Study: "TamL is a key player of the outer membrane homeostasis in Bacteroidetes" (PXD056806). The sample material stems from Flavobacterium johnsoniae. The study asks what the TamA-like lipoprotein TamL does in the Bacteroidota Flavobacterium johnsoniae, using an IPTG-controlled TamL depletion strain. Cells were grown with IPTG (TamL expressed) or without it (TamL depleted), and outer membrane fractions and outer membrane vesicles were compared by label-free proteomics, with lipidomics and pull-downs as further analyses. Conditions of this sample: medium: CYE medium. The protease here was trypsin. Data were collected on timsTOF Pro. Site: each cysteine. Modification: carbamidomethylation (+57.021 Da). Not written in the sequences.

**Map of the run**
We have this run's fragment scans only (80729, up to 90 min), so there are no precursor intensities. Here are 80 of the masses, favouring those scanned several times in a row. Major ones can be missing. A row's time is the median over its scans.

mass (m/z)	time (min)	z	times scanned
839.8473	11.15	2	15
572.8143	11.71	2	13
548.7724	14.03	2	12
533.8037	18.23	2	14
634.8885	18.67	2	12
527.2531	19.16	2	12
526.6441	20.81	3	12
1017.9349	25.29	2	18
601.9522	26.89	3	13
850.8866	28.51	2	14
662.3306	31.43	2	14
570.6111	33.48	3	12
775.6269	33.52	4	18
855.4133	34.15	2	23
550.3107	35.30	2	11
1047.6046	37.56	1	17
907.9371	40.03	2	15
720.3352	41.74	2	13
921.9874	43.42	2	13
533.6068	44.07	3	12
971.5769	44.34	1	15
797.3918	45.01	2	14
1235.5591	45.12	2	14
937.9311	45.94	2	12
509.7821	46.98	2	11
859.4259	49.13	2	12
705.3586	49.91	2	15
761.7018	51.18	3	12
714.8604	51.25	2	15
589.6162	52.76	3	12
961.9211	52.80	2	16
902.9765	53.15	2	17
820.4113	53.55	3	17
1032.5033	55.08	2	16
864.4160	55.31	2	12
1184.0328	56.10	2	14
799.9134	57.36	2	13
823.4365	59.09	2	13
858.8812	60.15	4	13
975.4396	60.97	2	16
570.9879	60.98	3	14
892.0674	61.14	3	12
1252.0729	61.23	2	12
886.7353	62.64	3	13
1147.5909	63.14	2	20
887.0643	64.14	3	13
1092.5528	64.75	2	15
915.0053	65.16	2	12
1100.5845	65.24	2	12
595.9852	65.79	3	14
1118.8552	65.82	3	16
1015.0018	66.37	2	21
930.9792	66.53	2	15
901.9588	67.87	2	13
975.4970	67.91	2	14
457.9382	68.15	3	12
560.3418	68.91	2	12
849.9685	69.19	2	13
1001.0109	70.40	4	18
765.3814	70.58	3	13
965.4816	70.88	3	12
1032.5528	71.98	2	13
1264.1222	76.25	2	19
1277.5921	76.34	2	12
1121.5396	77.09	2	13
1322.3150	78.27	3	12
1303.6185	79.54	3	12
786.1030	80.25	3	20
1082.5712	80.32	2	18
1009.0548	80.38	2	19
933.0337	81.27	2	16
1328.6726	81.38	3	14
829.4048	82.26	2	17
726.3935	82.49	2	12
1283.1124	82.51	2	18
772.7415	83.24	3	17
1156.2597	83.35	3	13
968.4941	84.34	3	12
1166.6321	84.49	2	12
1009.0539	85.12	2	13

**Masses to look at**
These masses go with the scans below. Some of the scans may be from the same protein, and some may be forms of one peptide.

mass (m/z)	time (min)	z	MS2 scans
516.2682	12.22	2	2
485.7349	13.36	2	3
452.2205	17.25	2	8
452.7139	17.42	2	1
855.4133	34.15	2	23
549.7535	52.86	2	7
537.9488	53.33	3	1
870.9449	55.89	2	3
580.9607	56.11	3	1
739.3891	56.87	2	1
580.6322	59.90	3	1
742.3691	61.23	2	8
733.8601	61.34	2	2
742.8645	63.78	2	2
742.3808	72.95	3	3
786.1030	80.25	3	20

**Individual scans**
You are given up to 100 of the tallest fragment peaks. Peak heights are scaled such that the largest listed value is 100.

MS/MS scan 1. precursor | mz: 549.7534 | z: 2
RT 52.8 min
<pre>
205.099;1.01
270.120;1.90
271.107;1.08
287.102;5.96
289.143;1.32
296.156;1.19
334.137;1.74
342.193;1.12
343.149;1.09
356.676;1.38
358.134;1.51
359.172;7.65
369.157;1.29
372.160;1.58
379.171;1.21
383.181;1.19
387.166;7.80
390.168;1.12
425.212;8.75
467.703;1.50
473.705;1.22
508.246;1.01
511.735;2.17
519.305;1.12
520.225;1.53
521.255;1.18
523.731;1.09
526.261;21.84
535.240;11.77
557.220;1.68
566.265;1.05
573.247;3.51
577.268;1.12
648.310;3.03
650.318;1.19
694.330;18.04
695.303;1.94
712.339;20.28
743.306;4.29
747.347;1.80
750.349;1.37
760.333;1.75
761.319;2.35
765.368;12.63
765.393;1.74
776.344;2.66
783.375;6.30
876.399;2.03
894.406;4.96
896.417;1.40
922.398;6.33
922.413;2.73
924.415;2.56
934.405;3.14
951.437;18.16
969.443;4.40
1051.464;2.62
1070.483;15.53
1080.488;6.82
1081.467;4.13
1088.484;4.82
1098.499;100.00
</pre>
Leading candidate: GFE[Dehydrated]AWTSYR (prob. 45%)
Identified fragments: 205.099 b2 | 356.676 y5++ | 359.172 a4 | 369.157 b4-H2O | 383.181 y6-H2O++ | 387.166 b4 | 425.212 y3 | 508.246 y4-H2O | 526.261 y4 | 573.247 b5 | 694.330 y5-H2O | 695.303 y5-NH3 | 712.339 y5 | 743.306 b7-H2O | 761.319 b7 | 765.368 y6-H2O | 783.375 y6 | 876.399 y7-H2O | 894.406 y7 | 1098.499 p

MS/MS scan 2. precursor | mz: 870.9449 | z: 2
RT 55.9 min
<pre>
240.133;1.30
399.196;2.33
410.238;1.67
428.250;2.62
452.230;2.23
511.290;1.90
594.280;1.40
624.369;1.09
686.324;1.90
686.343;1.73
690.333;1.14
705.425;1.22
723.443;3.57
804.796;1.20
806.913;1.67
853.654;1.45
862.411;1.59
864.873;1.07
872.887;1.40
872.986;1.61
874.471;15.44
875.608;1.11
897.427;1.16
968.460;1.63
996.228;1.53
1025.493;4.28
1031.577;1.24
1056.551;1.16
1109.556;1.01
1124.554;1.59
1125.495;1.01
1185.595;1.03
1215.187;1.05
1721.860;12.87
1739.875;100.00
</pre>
Leading candidate: QKIGEQAWIAYYNR with an M+1 precursor (prob. 25%) or QKIGEQ[Deamidated]AWIAYYNR (prob. 20%)
Identified fragments for the first candidate: 240.133 b2-NH3 | 410.238 b4-NH3 | 452.230 y3 | 686.324 y5 | 968.460 y7-NH3 | 1739.875 p

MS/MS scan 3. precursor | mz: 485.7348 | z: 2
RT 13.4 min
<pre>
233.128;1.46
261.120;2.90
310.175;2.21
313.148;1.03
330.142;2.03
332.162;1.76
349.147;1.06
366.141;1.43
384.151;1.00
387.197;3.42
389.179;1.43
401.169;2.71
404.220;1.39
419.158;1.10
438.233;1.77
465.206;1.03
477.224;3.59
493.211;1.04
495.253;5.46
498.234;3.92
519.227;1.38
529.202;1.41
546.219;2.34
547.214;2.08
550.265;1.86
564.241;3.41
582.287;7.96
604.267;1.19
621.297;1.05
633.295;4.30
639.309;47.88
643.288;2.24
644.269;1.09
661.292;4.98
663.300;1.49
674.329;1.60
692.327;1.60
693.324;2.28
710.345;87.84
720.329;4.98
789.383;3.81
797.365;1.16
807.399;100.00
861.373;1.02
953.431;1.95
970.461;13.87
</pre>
Leading candidate: YPAGSGQYK (prob. 99%)
Identified fragments: 233.128 a2 | 261.120 b2 | 310.175 y2 | 313.148 internal-PAGS | 330.142 internal-GSGQ | 332.162 b3 | 349.147 internal-GQY | 389.179 b4 | 438.233 y3 | 477.224 p-NH3++ | 495.253 y4 | 582.287 y5 | 621.297 y6-H2O | 633.295 a7 | 639.309 y6 | 643.288 b7-H2O | 644.269 b7-NH3 | 661.292 b7 | 692.327 y7-H2O | 693.324 y7-NH3 | 710.345 y7 | 789.383 y8-H2O | 807.399 y8 | 970.461 p

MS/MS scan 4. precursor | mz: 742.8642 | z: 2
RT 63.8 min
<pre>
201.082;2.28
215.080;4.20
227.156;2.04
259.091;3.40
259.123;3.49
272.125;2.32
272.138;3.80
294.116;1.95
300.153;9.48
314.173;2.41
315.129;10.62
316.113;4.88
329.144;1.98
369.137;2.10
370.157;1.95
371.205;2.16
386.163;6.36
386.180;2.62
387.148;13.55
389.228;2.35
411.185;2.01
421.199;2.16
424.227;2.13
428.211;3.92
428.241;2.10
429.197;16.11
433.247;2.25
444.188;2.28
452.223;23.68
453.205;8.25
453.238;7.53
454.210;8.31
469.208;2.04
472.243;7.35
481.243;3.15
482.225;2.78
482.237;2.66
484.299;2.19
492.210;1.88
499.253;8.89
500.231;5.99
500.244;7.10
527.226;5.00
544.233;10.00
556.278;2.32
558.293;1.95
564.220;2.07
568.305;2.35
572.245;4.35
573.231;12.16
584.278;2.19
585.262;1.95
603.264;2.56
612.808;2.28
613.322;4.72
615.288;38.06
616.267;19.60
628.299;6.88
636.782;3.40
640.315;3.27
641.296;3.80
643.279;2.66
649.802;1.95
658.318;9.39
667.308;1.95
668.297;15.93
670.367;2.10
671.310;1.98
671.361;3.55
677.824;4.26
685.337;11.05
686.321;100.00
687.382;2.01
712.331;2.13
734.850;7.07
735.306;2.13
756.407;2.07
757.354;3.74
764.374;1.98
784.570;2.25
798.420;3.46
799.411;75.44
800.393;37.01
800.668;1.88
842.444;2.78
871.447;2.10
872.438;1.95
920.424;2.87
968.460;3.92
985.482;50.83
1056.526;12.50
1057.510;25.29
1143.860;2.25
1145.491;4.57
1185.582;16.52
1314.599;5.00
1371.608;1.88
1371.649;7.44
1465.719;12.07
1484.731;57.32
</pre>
Leading candidate: IGEQ[Deamidated]AWIAYYNR (prob. 90%) or IGEQAWIAYYNR with an M+1 precursor (prob. 5%)
Identified fragments for the first candidate: 259.091 internal-EQ[Deamidated] | 272.138 y2-NH3 | 300.153 b3 | 316.113 internal-GEQ[Deamidated] | 371.205 internal-AWI | 387.148 internal-GEQ[Deamidated]A | 411.185 b4-H2O | 429.197 b4 | 452.223 y3 | 472.243 a5 | 482.225 b5-H2O | 500.231 b5 | 615.288 y4 | 658.318 a6 | 668.297 b6-H2O | 686.321 b6 | 799.411 b7 | 968.460 y7-NH3 | 985.482 y7 | 1056.526 y8 | 1185.582 y9 | 1314.599 y10 | 1371.649 y11

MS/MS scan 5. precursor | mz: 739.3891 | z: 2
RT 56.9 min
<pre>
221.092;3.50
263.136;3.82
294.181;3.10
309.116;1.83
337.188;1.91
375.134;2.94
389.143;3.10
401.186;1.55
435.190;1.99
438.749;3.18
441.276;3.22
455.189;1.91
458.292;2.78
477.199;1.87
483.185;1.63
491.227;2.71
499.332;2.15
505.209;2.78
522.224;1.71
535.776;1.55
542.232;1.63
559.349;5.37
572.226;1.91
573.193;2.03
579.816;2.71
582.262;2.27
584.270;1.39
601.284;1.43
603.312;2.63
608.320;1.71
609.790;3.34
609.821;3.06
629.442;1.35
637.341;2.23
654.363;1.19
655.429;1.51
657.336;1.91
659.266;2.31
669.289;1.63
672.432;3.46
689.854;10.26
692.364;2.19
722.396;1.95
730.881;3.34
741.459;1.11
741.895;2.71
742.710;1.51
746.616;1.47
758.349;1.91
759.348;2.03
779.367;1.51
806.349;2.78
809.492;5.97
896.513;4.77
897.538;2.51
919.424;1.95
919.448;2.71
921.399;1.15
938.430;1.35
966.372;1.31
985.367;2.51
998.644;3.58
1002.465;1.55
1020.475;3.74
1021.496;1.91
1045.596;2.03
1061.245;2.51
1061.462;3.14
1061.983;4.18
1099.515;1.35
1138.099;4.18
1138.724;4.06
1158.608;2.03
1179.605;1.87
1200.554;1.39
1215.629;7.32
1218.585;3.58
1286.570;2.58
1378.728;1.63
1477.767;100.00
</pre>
Leading candidate: VYGDFSHLTPTIK (prob. 99%)
Identified fragments: 263.136 b2 | 435.190 b4 | 441.276 y4-NH3 | 458.292 y4 | 483.185 internal-YGDF | 559.349 y5 | 579.816 y10++ | 582.262 b5 | 608.320 y11++ | 609.790 b11++ | 657.336 b12-H2O++ | 669.289 b6 | 672.432 y6 | 689.854 y12++ | 730.881 p-NH3++ | 806.349 b7 | 809.492 y7 | 896.513 y8 | 919.424 b8 | 1002.465 b9-H2O | 1020.475 b9 | 1099.515 b10-H2O | 1158.608 y10 | 1200.554 b11-H2O | 1215.629 y11 | 1218.585 b11 | 1477.767 p

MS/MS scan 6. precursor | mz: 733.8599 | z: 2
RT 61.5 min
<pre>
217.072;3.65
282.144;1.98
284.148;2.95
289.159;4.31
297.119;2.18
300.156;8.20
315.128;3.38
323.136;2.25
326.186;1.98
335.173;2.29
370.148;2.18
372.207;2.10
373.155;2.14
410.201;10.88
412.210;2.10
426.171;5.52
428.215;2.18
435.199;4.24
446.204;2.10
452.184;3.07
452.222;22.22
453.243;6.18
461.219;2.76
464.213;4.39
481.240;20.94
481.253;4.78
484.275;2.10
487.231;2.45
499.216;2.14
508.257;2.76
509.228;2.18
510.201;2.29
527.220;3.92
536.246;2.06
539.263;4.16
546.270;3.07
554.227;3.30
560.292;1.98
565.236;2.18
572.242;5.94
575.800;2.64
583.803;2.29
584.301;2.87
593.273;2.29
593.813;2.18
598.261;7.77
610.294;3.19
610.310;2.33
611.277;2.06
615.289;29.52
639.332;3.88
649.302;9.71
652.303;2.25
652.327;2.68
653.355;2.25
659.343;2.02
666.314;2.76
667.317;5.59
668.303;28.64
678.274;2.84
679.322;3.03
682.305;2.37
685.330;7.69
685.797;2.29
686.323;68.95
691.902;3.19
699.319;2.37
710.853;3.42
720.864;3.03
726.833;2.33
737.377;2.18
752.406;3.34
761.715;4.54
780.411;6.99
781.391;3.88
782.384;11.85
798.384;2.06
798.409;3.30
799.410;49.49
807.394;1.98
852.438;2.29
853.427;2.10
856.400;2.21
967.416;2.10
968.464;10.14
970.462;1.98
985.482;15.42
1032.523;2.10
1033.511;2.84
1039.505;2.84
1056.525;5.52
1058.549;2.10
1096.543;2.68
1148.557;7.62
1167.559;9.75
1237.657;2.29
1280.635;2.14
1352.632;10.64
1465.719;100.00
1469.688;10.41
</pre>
Relative to scan 4, this peptide measures about 18.01 Da lighter. Shared peaks include that scan's b3, y3, y4, y7 and y8. Shifted by that mass: scan 4's b6 to 668.303, b7 to 781.391, y9 to 1167.559.
Leading candidate: IGEQ[Ammonia-loss]AWIAYYNR (prob. 70%)
Identified fragments: 282.144 b3-H2O | 289.159 y2 | 300.156 b3 | 435.199 y3-NH3 | 452.222 y3 | 464.213 b5-H2O | 598.261 y4-NH3 | 615.289 y4 | 668.303 b6 | 686.323 y5 | 781.391 b7 | 782.384 y6-NH3 | 799.410 y6 | 852.438 b8 | 968.464 y7-NH3 | 985.482 y7 | 1039.505 y8-NH3 | 1056.525 y8 | 1167.559 y9

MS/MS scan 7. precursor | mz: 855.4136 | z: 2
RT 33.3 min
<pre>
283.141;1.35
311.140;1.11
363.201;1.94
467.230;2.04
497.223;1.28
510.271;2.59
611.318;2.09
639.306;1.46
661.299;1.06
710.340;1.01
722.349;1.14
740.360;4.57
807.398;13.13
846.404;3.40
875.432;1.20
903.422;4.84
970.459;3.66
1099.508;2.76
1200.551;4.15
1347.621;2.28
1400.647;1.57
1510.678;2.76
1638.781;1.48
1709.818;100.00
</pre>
Relative to scan 3, this peptide measures about 739.36 Da heavier. The peaks in common include that scan's y6, y7 and y8. Shifted by that mass: that scan's b7 to 1400.647 (b13 here).
Leading candidate: AKYFTEYPAGSGQYK (prob. 99%)
Identified fragments: 363.201 b3 | 510.271 b4 | 611.318 b5 | 639.306 y6 | 710.340 y7 | 722.349 b6-H2O | 740.360 b6 | 807.398 y8 | 846.404 p-H2O++ | 875.432 a7 | 903.422 b7 | 970.459 y9 | 1099.508 y10 | 1200.551 y11 | 1347.621 y12 | 1400.647 b13 | 1510.678 y13 | 1638.781 y14 | 1709.818 p

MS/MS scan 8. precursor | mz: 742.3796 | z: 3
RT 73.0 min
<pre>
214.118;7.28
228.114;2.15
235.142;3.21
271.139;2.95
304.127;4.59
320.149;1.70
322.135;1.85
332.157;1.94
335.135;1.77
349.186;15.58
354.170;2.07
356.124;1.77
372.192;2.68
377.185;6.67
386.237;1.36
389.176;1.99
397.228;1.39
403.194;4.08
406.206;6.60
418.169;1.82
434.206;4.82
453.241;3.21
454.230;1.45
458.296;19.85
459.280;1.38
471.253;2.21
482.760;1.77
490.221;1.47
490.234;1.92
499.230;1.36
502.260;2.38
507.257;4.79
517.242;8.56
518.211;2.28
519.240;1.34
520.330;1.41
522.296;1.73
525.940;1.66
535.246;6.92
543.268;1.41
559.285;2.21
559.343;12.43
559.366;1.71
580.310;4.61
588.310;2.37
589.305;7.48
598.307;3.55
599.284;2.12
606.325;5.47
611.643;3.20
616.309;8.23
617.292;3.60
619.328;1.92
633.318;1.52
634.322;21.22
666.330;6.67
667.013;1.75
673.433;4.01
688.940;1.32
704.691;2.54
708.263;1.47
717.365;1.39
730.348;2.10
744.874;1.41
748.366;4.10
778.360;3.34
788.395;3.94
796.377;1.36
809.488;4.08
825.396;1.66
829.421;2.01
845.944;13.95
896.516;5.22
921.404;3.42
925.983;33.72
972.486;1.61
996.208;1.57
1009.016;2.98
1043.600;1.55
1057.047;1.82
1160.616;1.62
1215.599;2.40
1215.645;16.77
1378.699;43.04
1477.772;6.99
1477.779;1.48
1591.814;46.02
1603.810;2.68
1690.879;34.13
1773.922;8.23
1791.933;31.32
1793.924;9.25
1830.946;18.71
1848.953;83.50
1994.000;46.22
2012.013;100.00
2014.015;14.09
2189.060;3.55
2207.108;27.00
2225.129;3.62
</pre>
Against scan 5, the neutral mass is about 747.35 Da heavier. Shared peaks include that scan's y4, y5, y7, y8 and y11.
Leading candidate: GGVYGTVNVYGDFSHLTPTIK (prob. 99%)
Identified fragments: 214.118 b3 | 349.186 a4 | 377.185 b4 | 406.206 a5 | 434.206 b5 | 458.296 y4 | 507.257 a6 | 517.242 b6-H2O | 522.296 y9++ | 535.246 b6 | 559.343 y5 | 606.325 a7 | 616.309 b7-H2O | 634.322 b7 | 730.348 b8-H2O | 748.366 b8 | 809.488 y7 | 825.396 b16-NH3++ | 829.421 b9-H2O | 845.944 y15++ | 896.516 y8 | 1043.600 y9 | 1215.645 y11 | 1378.699 y12 | 1477.772 y13 | 1591.814 y14 | 1690.879 y15 | 1773.922 y16-H2O | 1791.933 y16 | 1830.946 y17-H2O | 1848.953 y17 | 1994.000 y18-H2O | 2012.013 y18 | 2225.129 p

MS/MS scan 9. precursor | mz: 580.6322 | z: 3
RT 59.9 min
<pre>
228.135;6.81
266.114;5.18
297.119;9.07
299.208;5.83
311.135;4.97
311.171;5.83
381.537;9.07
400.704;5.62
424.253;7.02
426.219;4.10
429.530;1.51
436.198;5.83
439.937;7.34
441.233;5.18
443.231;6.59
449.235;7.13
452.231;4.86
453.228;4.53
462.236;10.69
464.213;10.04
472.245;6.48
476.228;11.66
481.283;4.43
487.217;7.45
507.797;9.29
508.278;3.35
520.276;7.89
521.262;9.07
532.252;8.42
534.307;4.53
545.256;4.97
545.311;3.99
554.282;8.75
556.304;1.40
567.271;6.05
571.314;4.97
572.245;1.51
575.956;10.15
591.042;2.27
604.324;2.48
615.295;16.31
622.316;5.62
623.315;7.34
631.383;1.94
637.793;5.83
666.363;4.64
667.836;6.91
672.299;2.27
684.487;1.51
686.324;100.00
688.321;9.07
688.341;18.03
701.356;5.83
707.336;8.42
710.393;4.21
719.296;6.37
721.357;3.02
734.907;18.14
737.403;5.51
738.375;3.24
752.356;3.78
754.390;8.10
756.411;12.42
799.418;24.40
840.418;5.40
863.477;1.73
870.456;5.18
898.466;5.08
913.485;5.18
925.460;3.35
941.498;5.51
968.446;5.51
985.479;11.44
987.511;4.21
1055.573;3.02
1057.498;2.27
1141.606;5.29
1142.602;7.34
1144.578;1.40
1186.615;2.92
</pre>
Relative to scan 4, this peptide measures about 255.16 Da heavier. Recurring here: that scan's y3, y4 and y7. Shifted by that mass: that scan's b6 to 941.498 (b8 here).
Leading candidate: QKIGEQAWIAYYNR (prob. 90%)
Identified fragments: 452.231 y3 | 462.236 b8-H2O++ | 556.304 b5 | 615.295 y4 | 666.363 b6-H2O | 686.324 y5 | 737.403 b7-H2O | 738.375 b7-NH3 | 799.418 y6 | 870.456 p++ | 941.498 b8 | 968.446 y7-NH3 | 985.479 y7

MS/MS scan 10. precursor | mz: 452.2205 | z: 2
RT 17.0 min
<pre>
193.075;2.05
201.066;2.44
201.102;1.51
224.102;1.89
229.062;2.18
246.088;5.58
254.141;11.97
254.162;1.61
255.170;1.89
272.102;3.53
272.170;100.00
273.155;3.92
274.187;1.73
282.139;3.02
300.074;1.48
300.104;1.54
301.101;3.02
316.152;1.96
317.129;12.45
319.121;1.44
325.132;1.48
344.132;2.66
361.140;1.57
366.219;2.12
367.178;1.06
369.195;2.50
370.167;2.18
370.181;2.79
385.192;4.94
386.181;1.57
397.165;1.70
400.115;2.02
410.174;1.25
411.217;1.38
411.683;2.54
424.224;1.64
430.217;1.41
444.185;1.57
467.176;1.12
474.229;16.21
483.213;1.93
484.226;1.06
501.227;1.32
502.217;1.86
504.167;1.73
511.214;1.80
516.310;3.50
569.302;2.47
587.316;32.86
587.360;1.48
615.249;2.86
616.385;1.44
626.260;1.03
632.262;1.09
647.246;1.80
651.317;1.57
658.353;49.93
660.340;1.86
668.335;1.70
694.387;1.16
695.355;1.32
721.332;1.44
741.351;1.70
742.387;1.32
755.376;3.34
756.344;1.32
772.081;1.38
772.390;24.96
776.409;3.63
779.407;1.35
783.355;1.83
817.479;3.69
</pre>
Leading candidate: MNALSDPR (prob. 99%)
Identified fragments: 229.062 b2-NH3 | 246.088 b2 | 254.162 y2-H2O | 272.170 y2 | 300.104 b3-NH3 | 317.129 b3 | 369.195 y3-H2O | 370.167 y3-NH3 | 430.217 b4 | 474.229 y4 | 569.302 y5-H2O | 587.316 y5 | 615.249 b6-NH3 | 632.262 b6 | 658.353 y6 | 755.376 y7-NH3 | 772.390 y7

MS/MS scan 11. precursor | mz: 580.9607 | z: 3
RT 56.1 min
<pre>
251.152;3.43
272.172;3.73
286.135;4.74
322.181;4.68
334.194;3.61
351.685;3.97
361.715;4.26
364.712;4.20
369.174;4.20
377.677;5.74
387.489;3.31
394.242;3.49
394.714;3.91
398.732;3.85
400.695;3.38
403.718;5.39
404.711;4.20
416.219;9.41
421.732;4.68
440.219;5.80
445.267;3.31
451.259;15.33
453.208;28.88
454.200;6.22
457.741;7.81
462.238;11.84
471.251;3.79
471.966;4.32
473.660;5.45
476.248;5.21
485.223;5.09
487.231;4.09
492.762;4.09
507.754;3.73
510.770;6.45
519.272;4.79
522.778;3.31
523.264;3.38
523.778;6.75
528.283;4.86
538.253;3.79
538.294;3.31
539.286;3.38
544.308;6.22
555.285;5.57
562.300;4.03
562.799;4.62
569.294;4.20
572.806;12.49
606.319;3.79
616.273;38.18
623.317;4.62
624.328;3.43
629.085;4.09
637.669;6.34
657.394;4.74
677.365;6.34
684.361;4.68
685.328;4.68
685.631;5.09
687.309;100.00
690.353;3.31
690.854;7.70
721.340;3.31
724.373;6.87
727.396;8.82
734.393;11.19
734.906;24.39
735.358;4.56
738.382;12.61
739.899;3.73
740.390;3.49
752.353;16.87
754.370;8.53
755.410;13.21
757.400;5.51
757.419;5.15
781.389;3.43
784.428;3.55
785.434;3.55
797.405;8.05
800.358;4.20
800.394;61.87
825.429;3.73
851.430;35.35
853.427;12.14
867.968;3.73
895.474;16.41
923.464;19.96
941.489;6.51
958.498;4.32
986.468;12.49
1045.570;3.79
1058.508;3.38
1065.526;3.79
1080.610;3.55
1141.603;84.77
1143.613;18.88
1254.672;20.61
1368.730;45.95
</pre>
Compared with scan 9, this peptide measures about 0.99 Da heavier. Recurring here: that scan's b8. Moved by the same mass: scan 9's y3 to 453.208, y4 to 616.273, y5 to 687.309, y6 to 800.394, y7 to 986.468.
Leading candidate: QKIGEQAWIAYYN[Deamidated]R (prob. 85%)
Identified fragments: 400.695 y6++ | 453.208 y3 | 462.238 b8-H2O++ | 471.251 b8++ | 485.223 y7-NH3++ | 519.272 b9-NH3++ | 538.294 b5-H2O | 539.286 b5-NH3 | 616.273 y4 | 684.361 b6 | 687.309 y5 | 738.382 b7-NH3 | 755.410 b7 | 800.394 y6 | 923.464 b8-H2O | 941.489 b8 | 986.468 y7

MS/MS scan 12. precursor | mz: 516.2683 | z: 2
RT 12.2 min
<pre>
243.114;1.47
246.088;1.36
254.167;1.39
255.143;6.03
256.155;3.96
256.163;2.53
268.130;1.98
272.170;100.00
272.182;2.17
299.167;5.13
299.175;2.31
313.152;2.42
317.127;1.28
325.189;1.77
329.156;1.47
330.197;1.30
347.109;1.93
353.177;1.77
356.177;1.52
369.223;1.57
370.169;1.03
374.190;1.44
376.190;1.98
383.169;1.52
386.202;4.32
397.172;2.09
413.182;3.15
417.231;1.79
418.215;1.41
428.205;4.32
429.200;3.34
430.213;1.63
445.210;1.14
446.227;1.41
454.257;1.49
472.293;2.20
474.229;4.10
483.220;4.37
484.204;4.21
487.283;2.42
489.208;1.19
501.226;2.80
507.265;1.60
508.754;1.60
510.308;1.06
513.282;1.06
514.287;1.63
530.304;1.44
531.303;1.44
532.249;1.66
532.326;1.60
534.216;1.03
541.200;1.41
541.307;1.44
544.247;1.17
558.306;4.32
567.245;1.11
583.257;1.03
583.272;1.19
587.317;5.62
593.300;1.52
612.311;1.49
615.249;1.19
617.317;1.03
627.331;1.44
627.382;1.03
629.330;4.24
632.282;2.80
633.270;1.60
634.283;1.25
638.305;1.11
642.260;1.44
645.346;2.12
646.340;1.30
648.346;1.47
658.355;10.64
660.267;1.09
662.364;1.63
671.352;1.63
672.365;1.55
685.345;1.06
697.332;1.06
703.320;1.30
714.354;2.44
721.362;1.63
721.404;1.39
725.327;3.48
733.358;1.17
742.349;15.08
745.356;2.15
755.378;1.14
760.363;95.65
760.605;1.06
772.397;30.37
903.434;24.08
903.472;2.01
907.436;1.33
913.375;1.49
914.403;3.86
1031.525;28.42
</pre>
Against scan 10, the neutral mass is about 128.10 Da heavier. Recurring here: that scan's y2, y4, y5, y6 and y7. Moved by the same mass: that scan's b2 to 374.190 (b3 here), b4 to 558.306 (b5 here), b6 to 760.363 (b7 here).
Leading candidate: KMNALSDPR (prob. 99%)
Identified fragments: 243.114 b2-NH3 | 255.143 y2-NH3 | 272.170 y2 | 317.127 internal-MNA | 356.177 b3-H2O | 370.169 y3-NH3 | 374.190 b3 | 386.202 internal-NALS | 428.205 b4-NH3 | 430.213 internal-MNAL | 474.229 y4 | 507.265 p-H2O++ | 558.306 b5 | 587.317 y5 | 627.331 b6-H2O | 645.346 b6 | 658.355 y6 | 742.349 b7-H2O | 755.378 y7-NH3 | 760.363 b7 | 772.397 y7 | 903.434 y8 | 1031.525 p

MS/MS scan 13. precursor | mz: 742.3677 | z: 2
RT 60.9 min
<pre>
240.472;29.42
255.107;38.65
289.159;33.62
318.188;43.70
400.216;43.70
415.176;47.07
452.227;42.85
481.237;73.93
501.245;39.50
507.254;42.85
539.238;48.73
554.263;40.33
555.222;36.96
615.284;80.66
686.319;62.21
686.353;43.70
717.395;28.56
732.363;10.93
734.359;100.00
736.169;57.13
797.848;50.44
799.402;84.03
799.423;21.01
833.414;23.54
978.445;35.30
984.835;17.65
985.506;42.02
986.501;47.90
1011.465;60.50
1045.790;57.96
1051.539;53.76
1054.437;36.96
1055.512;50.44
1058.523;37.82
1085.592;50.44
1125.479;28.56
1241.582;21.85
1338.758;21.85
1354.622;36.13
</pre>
Relative to scan 9, this peptide measures about 256.15 Da lighter. Shared peaks include scan 9's y3, y4, y5 and y6.
Leading candidate: IGEQAWIAYYNR (prob. 99%)
Identified fragments: 289.159 y2 | 400.216 y6++ | 452.227 y3 | 481.237 b5-H2O | 615.284 y4 | 686.319 y5 | 799.402 y6 | 985.506 y7

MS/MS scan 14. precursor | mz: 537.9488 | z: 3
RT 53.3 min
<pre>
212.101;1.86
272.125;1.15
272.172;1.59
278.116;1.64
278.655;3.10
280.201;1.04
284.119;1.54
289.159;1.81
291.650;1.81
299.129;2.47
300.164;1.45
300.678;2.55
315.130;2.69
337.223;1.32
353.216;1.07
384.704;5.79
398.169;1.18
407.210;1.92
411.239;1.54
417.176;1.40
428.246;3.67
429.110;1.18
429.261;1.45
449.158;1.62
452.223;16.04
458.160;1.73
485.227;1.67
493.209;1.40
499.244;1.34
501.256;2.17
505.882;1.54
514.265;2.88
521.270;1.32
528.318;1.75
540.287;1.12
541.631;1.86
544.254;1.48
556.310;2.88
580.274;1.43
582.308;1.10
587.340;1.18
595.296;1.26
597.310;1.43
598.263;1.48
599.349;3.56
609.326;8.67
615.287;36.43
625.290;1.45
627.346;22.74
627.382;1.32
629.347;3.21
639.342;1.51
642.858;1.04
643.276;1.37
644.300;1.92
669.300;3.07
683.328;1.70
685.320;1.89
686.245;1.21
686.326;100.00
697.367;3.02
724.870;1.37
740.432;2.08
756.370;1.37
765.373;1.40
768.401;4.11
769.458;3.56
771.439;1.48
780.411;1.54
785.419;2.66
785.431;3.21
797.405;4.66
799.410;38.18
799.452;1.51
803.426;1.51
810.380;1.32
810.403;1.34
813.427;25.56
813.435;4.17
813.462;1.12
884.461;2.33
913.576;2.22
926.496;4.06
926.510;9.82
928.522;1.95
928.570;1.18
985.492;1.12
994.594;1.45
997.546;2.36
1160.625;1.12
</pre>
Compared with scan 9, this peptide measures about 128.05 Da lighter. Recurring here: that scan's y3, y4, y5, y6 and y7. Shifted by that mass: that scan's b5 to 428.246 (b4 here).
Leading candidate: KIGEQAWIAYYNR (prob. 99%)
Identified fragments: 278.116 internal-YN | 278.655 b5++ | 289.159 y2 | 315.130 internal-GEQ | 398.169 internal-AYY | 407.210 b7++ | 428.246 b4 | 452.223 y3 | 528.318 a5 | 556.310 b5 | 598.263 y4-NH3 | 599.349 a6 | 609.326 b6-H2O | 615.287 y4 | 627.346 b6 | 669.300 y5-NH3 | 686.326 y5 | 785.431 a7 | 799.410 y6 | 813.427 b7 | 926.510 b8 | 985.492 y7 | 997.546 b9 | 1160.625 b10

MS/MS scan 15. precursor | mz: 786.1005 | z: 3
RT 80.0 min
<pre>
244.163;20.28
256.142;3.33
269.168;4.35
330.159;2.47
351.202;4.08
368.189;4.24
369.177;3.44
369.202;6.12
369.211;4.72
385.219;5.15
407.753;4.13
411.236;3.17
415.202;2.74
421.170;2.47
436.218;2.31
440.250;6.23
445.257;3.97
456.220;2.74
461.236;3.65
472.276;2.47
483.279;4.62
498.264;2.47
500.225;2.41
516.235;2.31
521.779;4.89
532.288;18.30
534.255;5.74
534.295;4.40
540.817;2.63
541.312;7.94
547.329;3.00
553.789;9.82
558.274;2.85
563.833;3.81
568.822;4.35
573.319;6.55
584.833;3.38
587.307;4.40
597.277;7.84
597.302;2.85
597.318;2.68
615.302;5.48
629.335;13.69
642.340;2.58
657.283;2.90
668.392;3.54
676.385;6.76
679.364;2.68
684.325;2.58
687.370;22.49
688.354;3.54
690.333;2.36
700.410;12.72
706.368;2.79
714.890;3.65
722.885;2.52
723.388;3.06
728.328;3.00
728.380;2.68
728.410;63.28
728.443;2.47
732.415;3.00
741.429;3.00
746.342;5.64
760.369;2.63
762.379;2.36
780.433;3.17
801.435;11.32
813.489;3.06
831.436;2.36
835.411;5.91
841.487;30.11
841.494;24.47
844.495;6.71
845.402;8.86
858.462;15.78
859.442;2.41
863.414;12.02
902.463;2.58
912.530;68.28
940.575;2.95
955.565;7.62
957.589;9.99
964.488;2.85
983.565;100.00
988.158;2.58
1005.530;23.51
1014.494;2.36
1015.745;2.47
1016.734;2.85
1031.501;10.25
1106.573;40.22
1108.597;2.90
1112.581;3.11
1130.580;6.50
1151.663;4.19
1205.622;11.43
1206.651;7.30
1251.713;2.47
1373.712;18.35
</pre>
Leading candidate: RLDFPVLAAPAVTFGDITEVPK (prob. 99%)
Identified fragments: 244.163 y2 | 368.189 b3-NH3 | 369.211 internal-PAVT | 385.219 b3 | 421.170 internal-TFGD | 472.276 y4 | 483.279 b9-H2O++ | 532.288 b4 | 540.817 b10++ | 553.789 y10++ | 573.319 y5 | 629.335 b5 | 668.392 y6-H2O | 676.385 b13++ | 687.370 y13++ | 700.410 a6 | 722.885 y14++ | 723.388 y14++ 13C | 728.410 b6 | 780.433 p-NH3+++ | 801.435 y7 | 841.494 b7 | 858.462 y8 | 912.530 b8 | 955.565 a9 | 983.565 b9 | 1005.530 y9 | 1106.573 y10 | 1151.663 b11 | 1205.622 y11 | 1373.712 y13

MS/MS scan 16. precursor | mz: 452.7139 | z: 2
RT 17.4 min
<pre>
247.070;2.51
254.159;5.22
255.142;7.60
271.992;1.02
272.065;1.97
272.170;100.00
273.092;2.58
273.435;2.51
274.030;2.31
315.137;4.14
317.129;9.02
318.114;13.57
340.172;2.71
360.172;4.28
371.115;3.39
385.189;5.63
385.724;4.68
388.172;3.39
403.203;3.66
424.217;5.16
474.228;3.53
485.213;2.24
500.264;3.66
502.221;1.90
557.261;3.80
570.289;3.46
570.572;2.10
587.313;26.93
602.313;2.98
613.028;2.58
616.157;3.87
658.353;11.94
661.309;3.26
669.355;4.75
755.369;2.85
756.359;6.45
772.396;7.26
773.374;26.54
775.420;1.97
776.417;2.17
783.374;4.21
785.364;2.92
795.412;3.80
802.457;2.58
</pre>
Compared with scan 10, this peptide measures about 0.99 Da heavier. The peaks in common include that scan's y2, y4, y5 and y6. Moved by the same mass: that scan's b2 to 247.070, b3 to 318.114, y7 to 773.374.
Leading candidate: MN[Deamidated]ALSDPR (prob. 98%)
Identified fragments: 247.070 b2 | 254.159 y2-H2O | 255.142 y2-NH3 | 272.170 y2 | 318.114 b3 | 474.228 y4 | 570.289 y5-NH3 | 587.313 y5 | 658.353 y6 | 755.369 y7-H2O | 756.359 y7-NH3 | 773.374 y7

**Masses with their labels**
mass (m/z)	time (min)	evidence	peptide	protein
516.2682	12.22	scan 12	KMNALSDPR	RagB/SusD domain protein (A5FMX2)
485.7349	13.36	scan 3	YPAGSGQYK	RagB/SusD domain protein (A5FMX2)
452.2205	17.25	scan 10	MNALSDPR	RagB/SusD domain protein (A5FMX2)
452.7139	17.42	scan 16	MN[Deamidated]ALSDPR	RagB/SusD domain protein (A5FMX2)
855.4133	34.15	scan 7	AKYFTEYPAGSGQYK	RagB/SusD domain protein (A5FMX2)
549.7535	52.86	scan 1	GFE[Dehydrated]AWTSYR (only a guess)	RagB/SusD domain protein (A5FMX2), if the peptide is right
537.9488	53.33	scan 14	KIGEQAWIAYYNR	RagB/SusD domain protein (A5FMX2)
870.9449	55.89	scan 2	QKIGEQAWIAYYNR with an M+1 precursor (only a guess)	RagB/SusD domain protein (A5FMX2), if the peptide is right
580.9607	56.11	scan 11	QKIGEQAWIAYYN[Deamidated]R	RagB/SusD domain protein (A5FMX2)
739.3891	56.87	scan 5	VYGDFSHLTPTIK	RagB/SusD domain protein (A5FMX2)
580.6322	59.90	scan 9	QKIGEQAWIAYYNR	RagB/SusD domain protein (A5FMX2)
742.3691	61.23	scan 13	IGEQAWIAYYNR	RagB/SusD domain protein (A5FMX2)
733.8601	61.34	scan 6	IGEQ[Ammonia-loss]AWIAYYNR (uncertain)	RagB/SusD domain protein (A5FMX2), if the peptide is right
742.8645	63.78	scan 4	IGEQ[Deamidated]AWIAYYNR	RagB/SusD domain protein (A5FMX2)
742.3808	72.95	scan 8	GGVYGTVNVYGDFSHLTPTIK	RagB/SusD domain protein (A5FMX2)
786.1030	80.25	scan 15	RLDFPVLAAPAVTFGDITEVPK	RagB/SusD domain protein (A5FMX2)

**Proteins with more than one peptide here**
- Scans 3, 4, 5, 7, 8, 9, 10, 11, 12, 13, 14, 15 and 16: 10 peptides of RagB/SusD domain protein (Fjoh_0404, A5FMX2). These scans cover residues 288-296, 298-333, 407-420 and 430-451 of its 488 residues. Scans 1, 2 and 6 may belong here too.